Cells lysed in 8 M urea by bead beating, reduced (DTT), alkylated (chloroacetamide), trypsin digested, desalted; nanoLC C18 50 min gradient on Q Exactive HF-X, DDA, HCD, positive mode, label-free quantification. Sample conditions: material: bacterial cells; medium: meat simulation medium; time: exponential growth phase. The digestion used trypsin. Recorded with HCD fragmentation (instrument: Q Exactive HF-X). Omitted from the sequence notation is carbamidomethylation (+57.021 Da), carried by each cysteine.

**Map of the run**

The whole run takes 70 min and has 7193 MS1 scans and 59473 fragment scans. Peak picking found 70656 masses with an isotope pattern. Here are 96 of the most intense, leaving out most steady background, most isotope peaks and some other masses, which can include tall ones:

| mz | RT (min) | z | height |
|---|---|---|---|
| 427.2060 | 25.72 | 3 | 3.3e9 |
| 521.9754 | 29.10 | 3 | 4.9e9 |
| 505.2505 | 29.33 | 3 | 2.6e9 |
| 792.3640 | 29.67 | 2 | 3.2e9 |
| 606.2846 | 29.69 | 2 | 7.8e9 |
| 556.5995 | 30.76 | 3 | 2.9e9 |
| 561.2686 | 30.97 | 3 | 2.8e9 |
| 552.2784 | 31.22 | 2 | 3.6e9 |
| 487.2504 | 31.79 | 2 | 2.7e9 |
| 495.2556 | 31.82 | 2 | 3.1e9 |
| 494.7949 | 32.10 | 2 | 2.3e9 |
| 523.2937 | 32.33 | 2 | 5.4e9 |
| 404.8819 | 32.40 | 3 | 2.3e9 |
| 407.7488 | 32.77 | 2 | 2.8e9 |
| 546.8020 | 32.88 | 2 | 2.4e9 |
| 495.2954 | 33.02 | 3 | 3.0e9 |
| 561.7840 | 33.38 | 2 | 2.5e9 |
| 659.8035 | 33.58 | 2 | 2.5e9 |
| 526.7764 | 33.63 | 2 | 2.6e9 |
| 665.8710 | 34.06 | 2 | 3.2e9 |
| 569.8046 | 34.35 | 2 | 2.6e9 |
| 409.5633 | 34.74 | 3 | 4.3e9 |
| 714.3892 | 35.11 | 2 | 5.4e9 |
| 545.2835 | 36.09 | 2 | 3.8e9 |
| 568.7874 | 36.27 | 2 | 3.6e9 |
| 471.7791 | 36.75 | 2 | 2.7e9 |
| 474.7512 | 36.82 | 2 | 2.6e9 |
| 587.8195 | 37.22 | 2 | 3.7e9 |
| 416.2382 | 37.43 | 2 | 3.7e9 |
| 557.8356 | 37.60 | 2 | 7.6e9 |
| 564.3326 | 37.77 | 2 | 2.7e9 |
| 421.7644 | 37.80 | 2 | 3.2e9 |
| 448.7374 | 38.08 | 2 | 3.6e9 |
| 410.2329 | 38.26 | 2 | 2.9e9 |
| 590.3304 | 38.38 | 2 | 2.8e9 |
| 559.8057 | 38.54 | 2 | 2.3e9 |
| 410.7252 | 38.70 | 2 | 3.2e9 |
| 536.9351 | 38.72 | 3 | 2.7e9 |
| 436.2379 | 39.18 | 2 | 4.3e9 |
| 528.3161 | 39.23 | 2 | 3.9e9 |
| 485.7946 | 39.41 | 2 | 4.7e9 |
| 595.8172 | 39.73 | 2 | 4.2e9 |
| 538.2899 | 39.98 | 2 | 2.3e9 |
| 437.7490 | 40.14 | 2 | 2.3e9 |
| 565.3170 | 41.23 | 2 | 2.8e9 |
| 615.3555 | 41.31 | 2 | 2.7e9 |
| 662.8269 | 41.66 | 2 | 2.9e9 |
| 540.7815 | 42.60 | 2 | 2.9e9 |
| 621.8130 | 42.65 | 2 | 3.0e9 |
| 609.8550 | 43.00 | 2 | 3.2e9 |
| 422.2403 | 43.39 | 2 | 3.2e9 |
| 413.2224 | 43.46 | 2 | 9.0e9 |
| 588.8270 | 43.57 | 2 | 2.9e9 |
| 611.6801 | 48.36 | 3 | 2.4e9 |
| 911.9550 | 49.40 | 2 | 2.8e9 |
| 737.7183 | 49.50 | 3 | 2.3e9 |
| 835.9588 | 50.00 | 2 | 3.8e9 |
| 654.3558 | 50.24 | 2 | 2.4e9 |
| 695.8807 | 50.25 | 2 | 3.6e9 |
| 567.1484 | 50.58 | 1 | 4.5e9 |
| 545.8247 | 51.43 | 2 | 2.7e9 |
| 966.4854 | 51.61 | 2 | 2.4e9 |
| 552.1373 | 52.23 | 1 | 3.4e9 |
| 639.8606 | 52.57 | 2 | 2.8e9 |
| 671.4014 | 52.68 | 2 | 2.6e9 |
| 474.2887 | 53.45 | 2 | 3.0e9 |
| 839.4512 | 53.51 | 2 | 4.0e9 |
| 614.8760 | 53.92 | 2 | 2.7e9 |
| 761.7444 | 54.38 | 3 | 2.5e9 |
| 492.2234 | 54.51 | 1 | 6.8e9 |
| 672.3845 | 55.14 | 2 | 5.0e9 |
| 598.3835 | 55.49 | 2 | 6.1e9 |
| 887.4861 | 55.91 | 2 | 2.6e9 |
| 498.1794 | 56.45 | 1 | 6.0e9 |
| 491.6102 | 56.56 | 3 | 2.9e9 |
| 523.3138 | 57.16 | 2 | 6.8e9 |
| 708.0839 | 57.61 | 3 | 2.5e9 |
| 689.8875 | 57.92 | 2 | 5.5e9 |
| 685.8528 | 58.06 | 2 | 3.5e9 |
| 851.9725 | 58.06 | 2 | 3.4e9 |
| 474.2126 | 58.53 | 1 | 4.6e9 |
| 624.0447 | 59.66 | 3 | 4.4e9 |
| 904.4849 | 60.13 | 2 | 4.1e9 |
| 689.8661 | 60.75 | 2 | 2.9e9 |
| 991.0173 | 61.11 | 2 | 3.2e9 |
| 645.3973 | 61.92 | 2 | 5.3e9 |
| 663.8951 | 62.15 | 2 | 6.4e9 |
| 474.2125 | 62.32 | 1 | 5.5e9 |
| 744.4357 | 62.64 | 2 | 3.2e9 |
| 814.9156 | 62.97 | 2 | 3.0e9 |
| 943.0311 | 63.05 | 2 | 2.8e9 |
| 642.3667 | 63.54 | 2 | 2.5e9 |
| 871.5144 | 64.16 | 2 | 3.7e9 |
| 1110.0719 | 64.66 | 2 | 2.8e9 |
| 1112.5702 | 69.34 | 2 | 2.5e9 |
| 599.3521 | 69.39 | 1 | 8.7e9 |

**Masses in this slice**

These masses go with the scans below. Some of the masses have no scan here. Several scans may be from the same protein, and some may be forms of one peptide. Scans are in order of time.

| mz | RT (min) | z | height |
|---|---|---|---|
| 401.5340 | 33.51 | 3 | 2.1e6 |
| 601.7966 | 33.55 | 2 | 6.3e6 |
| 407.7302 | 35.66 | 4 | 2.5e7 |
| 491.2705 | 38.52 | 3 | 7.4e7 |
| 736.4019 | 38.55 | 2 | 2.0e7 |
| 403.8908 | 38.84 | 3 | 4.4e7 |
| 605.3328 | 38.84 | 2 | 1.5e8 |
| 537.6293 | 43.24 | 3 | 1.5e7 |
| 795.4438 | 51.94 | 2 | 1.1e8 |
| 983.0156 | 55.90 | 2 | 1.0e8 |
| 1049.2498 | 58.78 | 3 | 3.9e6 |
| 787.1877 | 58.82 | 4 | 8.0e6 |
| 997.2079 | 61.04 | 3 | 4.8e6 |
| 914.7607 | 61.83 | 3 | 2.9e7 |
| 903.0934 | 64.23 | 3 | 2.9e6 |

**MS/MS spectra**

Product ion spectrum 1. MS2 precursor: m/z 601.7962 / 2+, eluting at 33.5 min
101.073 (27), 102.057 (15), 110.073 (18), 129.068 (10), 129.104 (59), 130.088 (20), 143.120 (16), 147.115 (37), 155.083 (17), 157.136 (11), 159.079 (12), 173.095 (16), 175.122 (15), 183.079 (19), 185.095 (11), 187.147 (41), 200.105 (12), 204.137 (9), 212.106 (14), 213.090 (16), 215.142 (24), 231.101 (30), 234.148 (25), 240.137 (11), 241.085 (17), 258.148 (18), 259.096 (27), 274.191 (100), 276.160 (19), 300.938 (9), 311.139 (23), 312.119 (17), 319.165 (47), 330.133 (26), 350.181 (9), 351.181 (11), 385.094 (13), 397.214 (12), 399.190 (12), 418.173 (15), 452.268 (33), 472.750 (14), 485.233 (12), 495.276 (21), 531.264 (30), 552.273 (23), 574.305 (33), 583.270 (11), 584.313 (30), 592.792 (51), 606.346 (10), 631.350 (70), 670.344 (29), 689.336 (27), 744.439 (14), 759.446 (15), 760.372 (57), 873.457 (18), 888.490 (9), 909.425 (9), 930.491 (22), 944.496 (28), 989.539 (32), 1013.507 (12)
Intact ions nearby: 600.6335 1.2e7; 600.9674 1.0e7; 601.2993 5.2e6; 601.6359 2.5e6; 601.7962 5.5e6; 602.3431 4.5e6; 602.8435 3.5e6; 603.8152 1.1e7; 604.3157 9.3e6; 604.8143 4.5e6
Identified fragments: 147.115 [y(1) +K], 276.160 [y(2) +E], 552.273 [y(4) +FE], 689.336 [y(5) +H], 760.372 [y(6) +A], 873.457 [y(7) +I], 944.496 [y(8) +A], 472.750 [y(8)^2+], 259.096 [b(2) +EE], 330.133 [b(3) +A], 129.104 [y(1)-H2O], 130.088 [y(1)-NH3], 258.148 [y(2)-H2O], 241.085 [b(2)-H2O], 312.119 [b(3)-H2O], 909.425 [b(8)-H2O], 102.057 [a(1)], 231.101 [a(2)], 592.792 [parent-H2O^2+], 110.073 [imm(H)]
What it could be: {"EEAIAHFEEK": "99%"}
Probably mixed in: TLTEKEIDVR, 2+, precursor 602.34. Ions: 175.122 [y(1)], 215.142 [b(2)], 274.191 [y(2)], 631.350 [y(5)], 759.446 [y(6)], 888.490 [y(7)], 930.491 [b(8)], 989.539 [y(8)]

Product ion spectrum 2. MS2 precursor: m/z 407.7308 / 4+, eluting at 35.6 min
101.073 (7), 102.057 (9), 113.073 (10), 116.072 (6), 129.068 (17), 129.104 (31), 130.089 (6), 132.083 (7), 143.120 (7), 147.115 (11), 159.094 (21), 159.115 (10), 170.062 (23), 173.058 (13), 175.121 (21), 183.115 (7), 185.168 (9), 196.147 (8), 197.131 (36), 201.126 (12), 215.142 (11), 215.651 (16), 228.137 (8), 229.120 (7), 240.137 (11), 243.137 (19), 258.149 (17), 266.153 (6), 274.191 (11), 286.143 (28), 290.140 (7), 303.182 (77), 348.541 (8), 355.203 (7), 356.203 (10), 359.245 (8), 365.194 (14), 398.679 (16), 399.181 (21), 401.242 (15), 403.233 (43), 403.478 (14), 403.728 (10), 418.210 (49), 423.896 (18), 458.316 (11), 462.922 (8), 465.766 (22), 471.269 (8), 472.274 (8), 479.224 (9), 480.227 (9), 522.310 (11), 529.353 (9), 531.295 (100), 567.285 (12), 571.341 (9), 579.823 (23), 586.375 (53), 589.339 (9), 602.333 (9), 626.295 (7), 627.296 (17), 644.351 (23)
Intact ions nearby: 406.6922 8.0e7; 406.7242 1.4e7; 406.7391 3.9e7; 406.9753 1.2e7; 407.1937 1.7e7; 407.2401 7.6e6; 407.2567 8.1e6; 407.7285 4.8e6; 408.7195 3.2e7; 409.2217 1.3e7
Identified fragments: 175.121 [y(1) +R], 215.651 [y(3)^2+ +VR], 401.242 [y(6)^2+ +KNE], 465.766 [y(7)^2+ +E], 522.310 [y(8)^2+ +L], 348.541 [y(8)^3+], 579.823 [y(9)^2+ +D], 644.351 [y(10)^2+ +E], 462.922 [y(11)^3+ +V], 567.285 [b(5)-H2O], 101.073 [a(1)], 102.057 [imm(E)]
What it could be: {"QIVEDLEKNEVRR": "90%"}

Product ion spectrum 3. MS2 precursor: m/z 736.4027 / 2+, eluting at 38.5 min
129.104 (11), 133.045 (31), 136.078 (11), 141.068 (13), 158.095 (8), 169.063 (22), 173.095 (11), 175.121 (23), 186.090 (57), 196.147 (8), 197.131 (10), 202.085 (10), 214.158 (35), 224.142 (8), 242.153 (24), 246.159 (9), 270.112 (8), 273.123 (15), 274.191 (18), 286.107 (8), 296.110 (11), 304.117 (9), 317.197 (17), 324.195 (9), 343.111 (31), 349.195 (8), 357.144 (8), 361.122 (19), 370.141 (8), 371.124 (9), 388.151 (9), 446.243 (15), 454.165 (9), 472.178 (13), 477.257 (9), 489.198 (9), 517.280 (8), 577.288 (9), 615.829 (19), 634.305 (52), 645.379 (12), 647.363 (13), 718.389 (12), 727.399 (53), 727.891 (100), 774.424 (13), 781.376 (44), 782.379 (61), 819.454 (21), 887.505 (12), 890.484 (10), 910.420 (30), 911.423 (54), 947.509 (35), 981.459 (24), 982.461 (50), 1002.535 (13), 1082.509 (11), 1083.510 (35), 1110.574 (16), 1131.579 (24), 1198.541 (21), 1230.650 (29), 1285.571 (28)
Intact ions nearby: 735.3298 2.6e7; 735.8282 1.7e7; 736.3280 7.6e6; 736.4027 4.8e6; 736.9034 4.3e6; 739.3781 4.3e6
Identified fragments: 175.121 [y(1) +R], 274.191 [y(2) +V], 517.280 [y(4) +NE], 645.379 [y(5) +K], 774.424 [y(6) +E], 887.505 [y(7) +L], 1002.535 [y(8) +D], 1131.579 [y(9) +E], 1230.650 [y(10) +V], 615.829 [y(10)^2+], 242.153 [b(2) +QI], 158.095 [y(1)-NH3], 224.142 [b(2)-H2O], 324.195 [b(3)-NH3], 214.158 [a(2)], 727.399 [parent-H2O^2+], 727.891 [parent-NH3^2+]
What it could be: {"QIVEDLEKNEVR": "99%"}
Probably mixed in: ANSDTAEFGMEAAR, 2+, precursor 735.33. Ions: 186.090 [b(2)], 246.159 [y(2)], 273.123 [b(3)], 317.197 [y(3)], 388.151 [b(4)], 446.243 [y(4)], 489.198 [b(5)], 577.288 [y(5)], 634.305 [y(6)], 781.376 [y(7)], 910.420 [y(8)], 981.459 [y(9)], 1082.509 [y(10)]

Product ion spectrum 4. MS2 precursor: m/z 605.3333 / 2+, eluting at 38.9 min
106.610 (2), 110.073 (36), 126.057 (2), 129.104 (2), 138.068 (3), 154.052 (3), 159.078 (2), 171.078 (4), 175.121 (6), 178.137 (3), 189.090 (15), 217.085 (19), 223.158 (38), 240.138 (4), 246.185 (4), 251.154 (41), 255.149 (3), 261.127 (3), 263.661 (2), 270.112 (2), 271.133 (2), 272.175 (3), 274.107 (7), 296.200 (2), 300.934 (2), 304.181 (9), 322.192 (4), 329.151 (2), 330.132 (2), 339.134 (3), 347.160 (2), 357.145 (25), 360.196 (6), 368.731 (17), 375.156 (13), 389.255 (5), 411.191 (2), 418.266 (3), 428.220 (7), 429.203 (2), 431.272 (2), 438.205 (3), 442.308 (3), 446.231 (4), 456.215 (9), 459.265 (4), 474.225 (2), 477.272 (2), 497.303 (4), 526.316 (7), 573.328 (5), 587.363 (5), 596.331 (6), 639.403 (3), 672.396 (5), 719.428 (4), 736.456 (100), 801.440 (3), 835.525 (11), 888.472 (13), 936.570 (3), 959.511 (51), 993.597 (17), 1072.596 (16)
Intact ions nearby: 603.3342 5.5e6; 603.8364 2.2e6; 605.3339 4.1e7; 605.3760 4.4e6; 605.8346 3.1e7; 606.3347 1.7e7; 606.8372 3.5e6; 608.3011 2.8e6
Identified fragments: 175.121 [y(1) +R], 272.175 [y(2) +P], 573.328 [y(5) +GML], 672.396 [y(6) +V], 801.440 [y(7) +E], 888.472 [y(8) +S], 959.511 [y(9) +A], 1072.596 [y(10) +L], 251.154 [b(2) +HL], 322.192 [b(3) +A], 255.149 [y(2)-NH3], 304.181 [b(3)-H2O], 223.158 [a(2)], 596.331 [parent-H2O^2+], 110.073 [imm(H)]
What it could be: {"HLASEVGMLPR": "99%"}

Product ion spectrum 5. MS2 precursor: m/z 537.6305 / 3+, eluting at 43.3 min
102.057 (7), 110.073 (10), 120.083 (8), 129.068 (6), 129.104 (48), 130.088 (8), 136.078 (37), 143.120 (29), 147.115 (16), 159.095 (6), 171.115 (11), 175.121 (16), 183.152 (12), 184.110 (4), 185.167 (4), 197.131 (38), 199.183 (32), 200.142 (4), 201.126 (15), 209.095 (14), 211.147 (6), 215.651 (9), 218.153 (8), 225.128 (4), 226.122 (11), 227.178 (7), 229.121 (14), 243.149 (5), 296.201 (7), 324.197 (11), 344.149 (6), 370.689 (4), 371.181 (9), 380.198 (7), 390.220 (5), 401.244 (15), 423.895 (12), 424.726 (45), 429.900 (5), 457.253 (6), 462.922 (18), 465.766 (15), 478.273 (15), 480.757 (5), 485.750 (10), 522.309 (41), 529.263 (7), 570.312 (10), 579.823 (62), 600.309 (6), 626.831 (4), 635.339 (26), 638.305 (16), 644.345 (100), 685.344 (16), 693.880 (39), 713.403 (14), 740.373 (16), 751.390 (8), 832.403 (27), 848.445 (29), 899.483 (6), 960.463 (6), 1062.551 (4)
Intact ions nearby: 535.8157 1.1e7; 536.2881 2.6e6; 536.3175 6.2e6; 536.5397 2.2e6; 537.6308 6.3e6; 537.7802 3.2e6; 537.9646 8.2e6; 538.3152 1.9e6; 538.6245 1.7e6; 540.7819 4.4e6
Against scan 2, this peptide measures about 17.02 Da lighter. Recurring here: scan 2's y(1), y(3)^2+, y(6)^2+, y(7)^2+, y(8)^2+, y(9)^2+, y(10)^2+ and y(11)^3+.
Identified fragments: 175.121 [y(1) +R], 215.651 [y(3)^2+ +VR], 401.244 [y(6)^2+ +KNE], 465.766 [y(7)^2+ +E], 522.309 [y(8)^2+ +L], 579.823 [y(9)^2+ +D], 644.345 [y(10)^2+ +E], 429.900 [y(10)^3+], 693.880 [y(11)^2+ +V], 462.922 [y(11)^3+], 225.128 [b(2) +[Gln->pyro-Glu]-QI], 324.197 [b(3) +V], 457.253 [y(7)-NH3^2+], 635.339 [y(10)-H2O^2+], 197.131 [a(2)], 296.201 [a(3)], 344.149 [int VED], 102.057 [imm(E)]
What it could be: {"[Gln->pyro-Glu]-QIVEDLEKNEVRR": "99%"}
Probably mixed in: IIPLCPYAK, 2+, precursor 537.81. Ions: 147.115 [y(1)], 218.153 [y(2)], 227.178 [b(2)], 478.273 [y(4)], 638.305 [y(5)], 751.390 [y(6)], 848.445 [y(7)]

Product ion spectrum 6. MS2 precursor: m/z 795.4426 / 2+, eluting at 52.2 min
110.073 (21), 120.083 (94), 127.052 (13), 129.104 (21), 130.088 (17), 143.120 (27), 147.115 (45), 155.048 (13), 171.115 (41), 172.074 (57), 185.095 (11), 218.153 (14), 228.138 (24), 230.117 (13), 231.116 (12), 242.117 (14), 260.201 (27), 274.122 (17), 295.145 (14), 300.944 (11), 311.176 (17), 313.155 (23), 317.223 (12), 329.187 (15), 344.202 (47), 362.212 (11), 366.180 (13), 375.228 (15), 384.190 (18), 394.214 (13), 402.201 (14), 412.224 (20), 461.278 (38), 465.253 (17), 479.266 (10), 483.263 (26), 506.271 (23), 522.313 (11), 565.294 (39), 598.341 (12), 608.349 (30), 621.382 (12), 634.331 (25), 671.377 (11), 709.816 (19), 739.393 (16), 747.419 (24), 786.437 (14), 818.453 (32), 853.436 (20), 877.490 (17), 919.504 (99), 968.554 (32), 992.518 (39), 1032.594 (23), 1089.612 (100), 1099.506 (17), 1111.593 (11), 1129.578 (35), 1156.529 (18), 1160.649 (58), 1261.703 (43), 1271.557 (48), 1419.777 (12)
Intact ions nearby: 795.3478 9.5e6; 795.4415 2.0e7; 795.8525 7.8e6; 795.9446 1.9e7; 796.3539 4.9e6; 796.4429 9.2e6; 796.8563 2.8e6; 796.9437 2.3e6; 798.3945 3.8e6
Identified fragments: 147.115 [y(1) +K], 260.201 [y(2) +I], 375.228 [y(3) +D], 506.271 [y(4) +M], 634.331 [y(5) +Q], 747.419 [y(6) +L], 818.453 [y(7) +A], 919.504 [y(8) +T], 1032.594 [y(9) +I], 1089.612 [y(10) +G], 1160.649 [y(11) +A], 1261.703 [y(12) +T], 1419.777 [y(14) +GT], 171.115 [b(2) +VA], 228.138 [b(3) +G], 329.187 [b(4) +T], 671.377 [b(8)], 129.104 [y(1)-H2O], 130.088 [y(1)-NH3], 311.176 [b(4)-H2O], 412.224 [b(5)-H2O], 483.263 [b(6)-H2O], 143.120 [a(2)], 786.437 [parent-H2O^2+], 230.117 [int AGT]
What it could be: {"VAGTTAGITALQMDIK": "99%"}

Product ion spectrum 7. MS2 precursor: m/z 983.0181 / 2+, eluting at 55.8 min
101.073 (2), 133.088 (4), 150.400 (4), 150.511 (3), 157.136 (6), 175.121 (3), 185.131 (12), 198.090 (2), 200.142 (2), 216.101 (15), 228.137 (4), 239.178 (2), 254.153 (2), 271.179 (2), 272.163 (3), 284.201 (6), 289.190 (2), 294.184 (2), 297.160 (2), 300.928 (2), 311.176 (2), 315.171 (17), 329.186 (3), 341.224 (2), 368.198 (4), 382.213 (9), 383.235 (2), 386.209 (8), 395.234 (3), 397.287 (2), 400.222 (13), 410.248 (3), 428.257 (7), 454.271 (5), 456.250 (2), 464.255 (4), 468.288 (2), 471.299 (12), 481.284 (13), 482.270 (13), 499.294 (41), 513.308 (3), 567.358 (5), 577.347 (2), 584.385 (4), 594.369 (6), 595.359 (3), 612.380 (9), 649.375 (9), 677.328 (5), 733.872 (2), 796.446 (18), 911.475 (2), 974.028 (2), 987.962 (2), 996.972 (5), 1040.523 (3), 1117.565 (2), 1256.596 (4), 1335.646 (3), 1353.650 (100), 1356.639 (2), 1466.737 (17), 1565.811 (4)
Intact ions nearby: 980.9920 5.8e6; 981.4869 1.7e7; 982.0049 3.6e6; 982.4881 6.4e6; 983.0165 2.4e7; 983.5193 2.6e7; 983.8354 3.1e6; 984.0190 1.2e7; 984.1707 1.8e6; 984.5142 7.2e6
Identified fragments: 175.121 [y(1) +R], 649.375 [y(5)], 796.446 [y(6) +F], 911.475 [y(7) +D], 1040.523 [y(8) +E], 1256.596 [y(10) +SE], 1353.650 [y(11) +P], 677.328 [y(11)^2+], 1466.737 [y(12) +I], 733.872 [y(12)^2+], 1565.811 [y(13) +V], 185.131 [b(2) +AL], 272.163 [b(3) +S], 400.222 [b(4) +Q], 499.294 [b(5) +V], 612.380 [b(6) +I], 271.179 [y(2)-NH3], 1335.646 [y(11)-H2O], 254.153 [b(3)-H2O], 382.213 [b(4)-H2O], 481.284 [b(5)-H2O], 482.270 [b(5)-NH3], 594.369 [b(6)-H2O], 157.136 [a(2)], 471.299 [a(5)], 584.385 [a(6)], 198.090 [int SQ-H2O], 200.142 [int QV-CO], 216.101 [int SQ], 228.137 [int QV], 297.160 [int SQV-H2O], 311.176 [int LSQ-H2O], 315.171 [int SQV], 329.186 [int LSQ], 341.224 [int QVI], 428.257 [int LSQV], 101.073 [imm(Q)]
What it could be: {"ALSQVIPSEEDFPYTIR": "99%"}

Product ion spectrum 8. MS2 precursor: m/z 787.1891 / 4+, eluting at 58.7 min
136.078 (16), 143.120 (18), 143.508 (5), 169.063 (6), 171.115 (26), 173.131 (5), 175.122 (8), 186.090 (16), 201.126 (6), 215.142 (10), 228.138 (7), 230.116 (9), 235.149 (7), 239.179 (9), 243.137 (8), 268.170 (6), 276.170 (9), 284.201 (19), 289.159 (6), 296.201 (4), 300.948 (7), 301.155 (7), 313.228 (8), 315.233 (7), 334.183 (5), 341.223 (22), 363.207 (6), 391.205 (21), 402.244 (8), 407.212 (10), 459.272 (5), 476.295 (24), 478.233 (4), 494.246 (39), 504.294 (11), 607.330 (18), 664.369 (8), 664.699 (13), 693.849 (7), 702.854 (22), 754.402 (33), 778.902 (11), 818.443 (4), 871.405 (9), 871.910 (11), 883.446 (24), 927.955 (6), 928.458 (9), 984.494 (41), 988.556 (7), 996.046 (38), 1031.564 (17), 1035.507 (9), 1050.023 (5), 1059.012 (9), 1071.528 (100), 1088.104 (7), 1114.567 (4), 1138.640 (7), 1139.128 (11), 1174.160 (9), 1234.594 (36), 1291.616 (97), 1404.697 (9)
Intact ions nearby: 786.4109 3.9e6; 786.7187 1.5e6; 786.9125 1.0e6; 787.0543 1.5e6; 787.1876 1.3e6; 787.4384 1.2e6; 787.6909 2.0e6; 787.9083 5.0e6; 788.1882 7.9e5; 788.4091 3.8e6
Identified fragments: 175.122 [y(1) +R], 818.443 [y(7)], 988.556 [y(9) +GL], 996.046 [y(18)^2+], 664.369 [y(18)^3+], 1031.564 [y(19)^2+ +A], 1088.104 [y(20)^2+ +L], 1138.640 [y(21)^2+ +T], 1174.160 [y(22)^2+ +A], 186.090 [b(2) +GQ], 169.063 [b(2)-NH3], 664.699 [y(18)^3+ iso1]
What it could be: {"GQTQALSIATLAPLGEHQIIDGLGIEESKR": "60%"}
Probably mixed in: GLIGYSTEFLSMTR, 2+, precursor 787.91. Ions: 171.115 [b(2)], 276.170 [y(2)], 284.201 [b(3)], 341.223 [b(4)], 407.212 [y(3)], 494.246 [y(4)], 607.330 [y(5)], 754.402 [y(6)], 883.446 [y(7)], 984.494 [y(8)], 1071.528 [y(9)], 1234.594 [y(10)], 1291.616 [y(11)], 1404.697 [y(12)]

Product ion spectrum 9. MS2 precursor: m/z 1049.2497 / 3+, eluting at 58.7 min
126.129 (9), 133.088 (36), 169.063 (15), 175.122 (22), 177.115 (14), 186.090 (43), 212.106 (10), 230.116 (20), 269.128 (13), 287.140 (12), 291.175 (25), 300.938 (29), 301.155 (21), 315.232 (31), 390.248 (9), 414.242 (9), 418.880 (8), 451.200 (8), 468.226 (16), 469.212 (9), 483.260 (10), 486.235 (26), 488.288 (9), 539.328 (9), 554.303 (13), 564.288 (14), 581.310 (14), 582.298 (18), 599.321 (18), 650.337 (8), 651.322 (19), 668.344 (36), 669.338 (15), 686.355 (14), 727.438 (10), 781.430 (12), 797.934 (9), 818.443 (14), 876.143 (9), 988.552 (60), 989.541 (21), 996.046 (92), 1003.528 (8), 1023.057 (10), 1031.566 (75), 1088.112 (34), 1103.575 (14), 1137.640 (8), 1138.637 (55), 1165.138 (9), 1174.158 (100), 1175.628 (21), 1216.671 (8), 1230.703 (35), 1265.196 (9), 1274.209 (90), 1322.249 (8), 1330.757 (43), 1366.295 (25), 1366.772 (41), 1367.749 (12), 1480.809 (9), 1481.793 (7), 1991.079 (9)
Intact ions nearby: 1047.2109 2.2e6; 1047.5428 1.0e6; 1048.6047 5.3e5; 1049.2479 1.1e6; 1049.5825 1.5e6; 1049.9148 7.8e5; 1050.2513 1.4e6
Identified fragments: 175.122 [y(1) +R], 390.248 [y(3) +SK], 818.443 [y(7)], 988.552 [y(9) +GL], 1103.575 [y(10) +D], 1216.671 [y(11) +I], 797.934 [y(14)^2+ +HQI], 1991.079 [y(18)], 996.046 [y(18)^2+], 1031.566 [y(19)^2+ +A], 1088.112 [y(20)^2+ +L], 1138.637 [y(21)^2+ +T], 1174.158 [y(22)^2+ +A], 1230.703 [y(23)^2+ +I], 1274.209 [y(24)^2+ +S], 1330.757 [y(25)^2+ +L], 1366.295 [y(26)^2+ +A], 1480.809 [y(28)^2+ +TQ], 186.090 [b(2) +GQ], 287.140 [b(3) +T], 486.235 [b(5) +QA], 599.321 [b(6) +L], 686.355 [b(7) +S], 1023.057 [y(19)-NH3^2+], 1165.138 [y(22)-H2O^2+], 1265.196 [y(24)-H2O^2+], 1322.249 [y(25)-NH3^2+], 169.063 [b(2)-NH3], 269.128 [b(3)-H2O], 468.226 [b(5)-H2O], 469.212 [b(5)-NH3], 581.310 [b(6)-H2O], 582.298 [b(6)-NH3], 668.344 [b(7)-H2O], 669.338 [b(7)-NH3], 781.430 [b(8)-H2O], 1137.640 [b(12)-H2O], 212.106 [int QT-H2O], 230.116 [int QT], 301.155 [int TQA], 414.242 [int TQAL]
What it could be: {"GQTQALSIATLAPLGEHQIIDGLGIEESKR": "99%"}

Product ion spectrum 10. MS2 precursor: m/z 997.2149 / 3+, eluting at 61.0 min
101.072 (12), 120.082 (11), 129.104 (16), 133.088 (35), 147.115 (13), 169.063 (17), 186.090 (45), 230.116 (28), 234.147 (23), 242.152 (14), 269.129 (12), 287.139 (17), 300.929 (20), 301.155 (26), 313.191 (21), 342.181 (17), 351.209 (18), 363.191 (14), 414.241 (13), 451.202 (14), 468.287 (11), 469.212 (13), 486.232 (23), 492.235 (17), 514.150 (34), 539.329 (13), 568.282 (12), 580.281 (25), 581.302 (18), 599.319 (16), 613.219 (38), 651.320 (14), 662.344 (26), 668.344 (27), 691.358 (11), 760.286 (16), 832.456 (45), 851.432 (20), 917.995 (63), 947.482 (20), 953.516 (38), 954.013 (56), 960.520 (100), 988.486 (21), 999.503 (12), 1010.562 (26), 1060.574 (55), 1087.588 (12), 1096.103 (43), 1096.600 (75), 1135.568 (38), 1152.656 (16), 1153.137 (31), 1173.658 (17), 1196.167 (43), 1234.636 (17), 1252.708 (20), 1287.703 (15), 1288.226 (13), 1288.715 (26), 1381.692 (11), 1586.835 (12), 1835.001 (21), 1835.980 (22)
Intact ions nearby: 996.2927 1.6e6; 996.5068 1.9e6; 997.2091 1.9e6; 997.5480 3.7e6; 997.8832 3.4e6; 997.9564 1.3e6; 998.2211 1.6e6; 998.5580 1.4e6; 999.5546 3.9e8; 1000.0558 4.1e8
Relative to scan 9, the neutral mass is about 156.10 Da lighter. The peaks in common include that scan's b(2), b(3), b(5) and b(6). Shifted by that mass: scan 9's y(3) to 234.147 (y(2) here), y(7) to 662.344 (y(6) here), y(9) to 832.456 (y(8) here), y(10) to 947.482 (y(9) here), y(18) to 1835.001 (y(17) here).
Identified fragments: 147.115 [y(1) +K], 234.147 [y(2) +S], 363.191 [y(3) +E], 492.235 [y(4) +E], 662.344 [y(6) +GI], 832.456 [y(8) +GL], 947.482 [y(9) +D], 1173.658 [y(11) +II], 1835.001 [y(17)], 917.995 [y(17)^2+], 953.516 [y(18)^2+ +A], 1060.574 [y(20)^2+ +TL], 1096.103 [y(21)^2+ +A], 1152.656 [y(22)^2+ +I], 1196.167 [y(23)^2+ +S], 1288.226 [y(25)^2+ +AL], 186.090 [b(2) +GQ], 287.139 [b(3) +T], 486.232 [b(5) +QA], 599.319 [b(6) +L], 1252.708 [b(13)], 129.104 [y(1)-H2O], 1087.588 [y(21)-NH3^2+], 169.063 [b(2)-NH3], 269.129 [b(3)-H2O], 469.212 [b(5)-NH3], 581.302 [b(6)-H2O], 668.344 [b(7)-H2O], 301.155 [int TQA], 313.191 [int QAL], 414.241 [int TQAL], 101.072 [imm(Q)], 954.013 [y(18)^2+ iso1], 1096.600 [y(21)^2+ iso1]
What it could be: {"GQTQALSIATLAPLGEHQIIDGLGIEESK": "99%"}

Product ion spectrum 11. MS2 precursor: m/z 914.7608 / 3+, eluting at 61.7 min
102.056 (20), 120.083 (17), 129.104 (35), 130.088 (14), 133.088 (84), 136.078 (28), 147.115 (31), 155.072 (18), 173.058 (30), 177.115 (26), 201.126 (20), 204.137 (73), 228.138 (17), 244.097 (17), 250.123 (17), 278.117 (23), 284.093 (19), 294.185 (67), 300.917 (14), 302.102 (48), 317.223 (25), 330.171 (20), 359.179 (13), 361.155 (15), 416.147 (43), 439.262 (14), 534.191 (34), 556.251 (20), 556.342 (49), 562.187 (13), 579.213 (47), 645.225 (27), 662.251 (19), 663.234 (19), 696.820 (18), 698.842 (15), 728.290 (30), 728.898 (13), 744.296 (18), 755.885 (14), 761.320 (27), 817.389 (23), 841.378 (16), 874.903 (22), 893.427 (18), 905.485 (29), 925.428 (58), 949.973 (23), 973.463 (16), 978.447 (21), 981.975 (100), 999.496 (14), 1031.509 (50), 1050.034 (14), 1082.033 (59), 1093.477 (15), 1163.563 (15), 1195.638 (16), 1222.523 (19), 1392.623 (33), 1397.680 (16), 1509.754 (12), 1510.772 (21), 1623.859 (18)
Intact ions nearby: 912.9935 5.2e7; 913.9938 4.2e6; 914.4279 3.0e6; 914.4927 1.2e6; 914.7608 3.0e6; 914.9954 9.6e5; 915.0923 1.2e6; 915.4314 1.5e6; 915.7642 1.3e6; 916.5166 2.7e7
Identified fragments: 147.115 [y(1) +K], 294.185 [y(2) +F], 556.251 [y(4) +M[Oxidation]D], 978.447 [y(8)], 1093.477 [y(9) +D], 1222.523 [y(10) +E], 1392.623 [y(12) +GL], 696.820 [y(12)^2+], 817.389 [y(14)^2+ +IQ], 874.903 [y(15)^2+ +D], 925.428 [y(16)^2+ +T], 981.975 [y(17)^2+ +L], 1031.509 [y(18)^2+ +V], 1082.033 [y(19)^2+ +T], 1163.563 [y(20)^2+ +Y], 173.058 [b(2) +DG], 302.102 [b(3) +E], 416.147 [b(4) +N], 579.213 [b(5) +Y], 129.104 [y(1)-H2O], 130.088 [y(1)-NH3], 893.427 [y(16)-CH4SO^2+], 949.973 [y(17)-CH4SO^2+], 973.463 [y(17)-NH3^2+], 1050.034 [y(19)-CH4SO^2+], 284.093 [b(3)-H2O], 562.187 [b(5)-NH3], 662.251 [b(6)-H2O], 663.234 [b(6)-NH3], 761.320 [b(7)-H2O], 201.126 [int TV], 244.097 [int EN], 250.123 [int NY-CO], 278.117 [int NY], 330.171 [int LTD], 102.056 [imm(E)], 120.083 [imm(F)], 136.078 [imm(Y)]
What it could be: {"DGENYTVLTDIQGLEDHLGDM[Oxidation]DFK picked at isotope +1": "99%"}

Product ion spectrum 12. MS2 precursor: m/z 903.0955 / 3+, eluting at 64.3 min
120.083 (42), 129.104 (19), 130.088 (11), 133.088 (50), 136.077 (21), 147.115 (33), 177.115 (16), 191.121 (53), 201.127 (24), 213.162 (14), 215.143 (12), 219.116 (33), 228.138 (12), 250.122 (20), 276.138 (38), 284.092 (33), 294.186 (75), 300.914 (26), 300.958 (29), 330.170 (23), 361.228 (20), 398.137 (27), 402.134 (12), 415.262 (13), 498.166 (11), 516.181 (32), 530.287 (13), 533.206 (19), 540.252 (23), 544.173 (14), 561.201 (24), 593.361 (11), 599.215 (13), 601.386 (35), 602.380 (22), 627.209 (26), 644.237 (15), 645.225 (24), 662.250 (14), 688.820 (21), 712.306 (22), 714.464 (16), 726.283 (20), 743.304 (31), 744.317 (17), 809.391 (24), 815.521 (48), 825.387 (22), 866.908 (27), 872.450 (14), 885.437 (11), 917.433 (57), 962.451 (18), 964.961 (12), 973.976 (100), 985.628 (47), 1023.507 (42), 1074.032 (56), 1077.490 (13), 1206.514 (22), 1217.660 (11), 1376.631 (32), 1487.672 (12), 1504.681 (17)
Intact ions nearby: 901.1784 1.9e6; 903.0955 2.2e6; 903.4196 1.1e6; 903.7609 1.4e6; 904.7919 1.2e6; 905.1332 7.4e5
Identified fragments: 147.115 [y(1) +K], 294.186 [y(2) +F], 540.252 [y(4) +MD], 712.306 [y(6) +GD], 825.387 [y(7) +L], 962.451 [y(8) +H], 1077.490 [y(9) +D], 1206.514 [y(10) +E], 1376.631 [y(12) +GL], 688.820 [y(12)^2+], 1504.681 [y(13) +Q], 809.391 [y(14)^2+ +I], 866.908 [y(15)^2+ +D], 917.433 [y(16)^2+ +T], 973.976 [y(17)^2+ +L], 1023.507 [y(18)^2+ +V], 1074.032 [y(19)^2+ +T], 284.092 [b(3) +D[Dehydrated]GE], 398.137 [b(4) +N], 561.201 [b(5) +Y], 662.250 [b(6) +T], 129.104 [y(1)-H2O], 130.088 [y(1)-NH3], 1487.672 [y(13)-NH3], 964.961 [y(17)-H2O^2+], 544.173 [b(5)-NH3], 644.237 [b(6)-H2O], 645.225 [b(6)-NH3], 743.304 [b(7)-H2O], 533.206 [a(5)], 201.127 [int TV], 213.162 [int VL], 215.143 [int LT], 330.170 [int LTD], 415.262 [int TVLT], 120.083 [imm(F)], 136.077 [imm(Y)]
What it could be: {"D[Dehydrated]GENYTVLTDIQGLEDHLGDMDFK": "60%", "DGE[Dehydrated]NYTVLTDIQGLEDHLGDMDFK": "30%"}

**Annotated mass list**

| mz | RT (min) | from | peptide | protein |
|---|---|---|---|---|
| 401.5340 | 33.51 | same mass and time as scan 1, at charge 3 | EEAIAHFEEK | pnp |
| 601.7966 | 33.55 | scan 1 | EEAIAHFEEK | pnp |
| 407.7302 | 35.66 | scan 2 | QIVEDLEKNEVRR | pnp |
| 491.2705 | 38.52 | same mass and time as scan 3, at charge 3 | QIVEDLEKNEVR | pnp |
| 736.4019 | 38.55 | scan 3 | QIVEDLEKNEVR | pnp |
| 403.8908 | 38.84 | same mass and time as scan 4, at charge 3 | HLASEVGMLPR | pnp |
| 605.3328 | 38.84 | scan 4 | HLASEVGMLPR | pnp |
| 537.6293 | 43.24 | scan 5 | [Gln->pyro-Glu]-QIVEDLEKNEVRR | pnp |
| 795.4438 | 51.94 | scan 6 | VAGTTAGITALQMDIK | pnp |
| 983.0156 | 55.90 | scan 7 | ALSQVIPSEEDFPYTIR | pnp |
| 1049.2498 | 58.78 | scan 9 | GQTQALSIATLAPLGEHQIIDGLGIEESKR | pnp |
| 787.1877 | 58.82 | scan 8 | GQTQALSIATLAPLGEHQIIDGLGIEESKR (uncertain) | pnp, if the peptide is right |
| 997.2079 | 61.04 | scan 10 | GQTQALSIATLAPLGEHQIIDGLGIEESK | pnp |
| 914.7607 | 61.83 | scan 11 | DGENYTVLTDIQGLEDHLGDM[Oxidation]DFK picked at isotope +1 | pnp |
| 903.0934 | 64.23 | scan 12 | D[Dehydrated]GENYTVLTDIQGLEDHLGDMDFK (site uncertain) | pnp |

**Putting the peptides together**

- Scans 1, 2, 3, 4, 5, 6, 7, 9, 10, 11 and 12: 9 peptides of Polyribonucleotide nucleotidyltransferase (pnp, A0AAW8RAW8). These scans cover residues 274-283, 299-311, 330-340, 350-379, 414-430 and 475-514 of its 710 residues. Scan 8 may belong here too.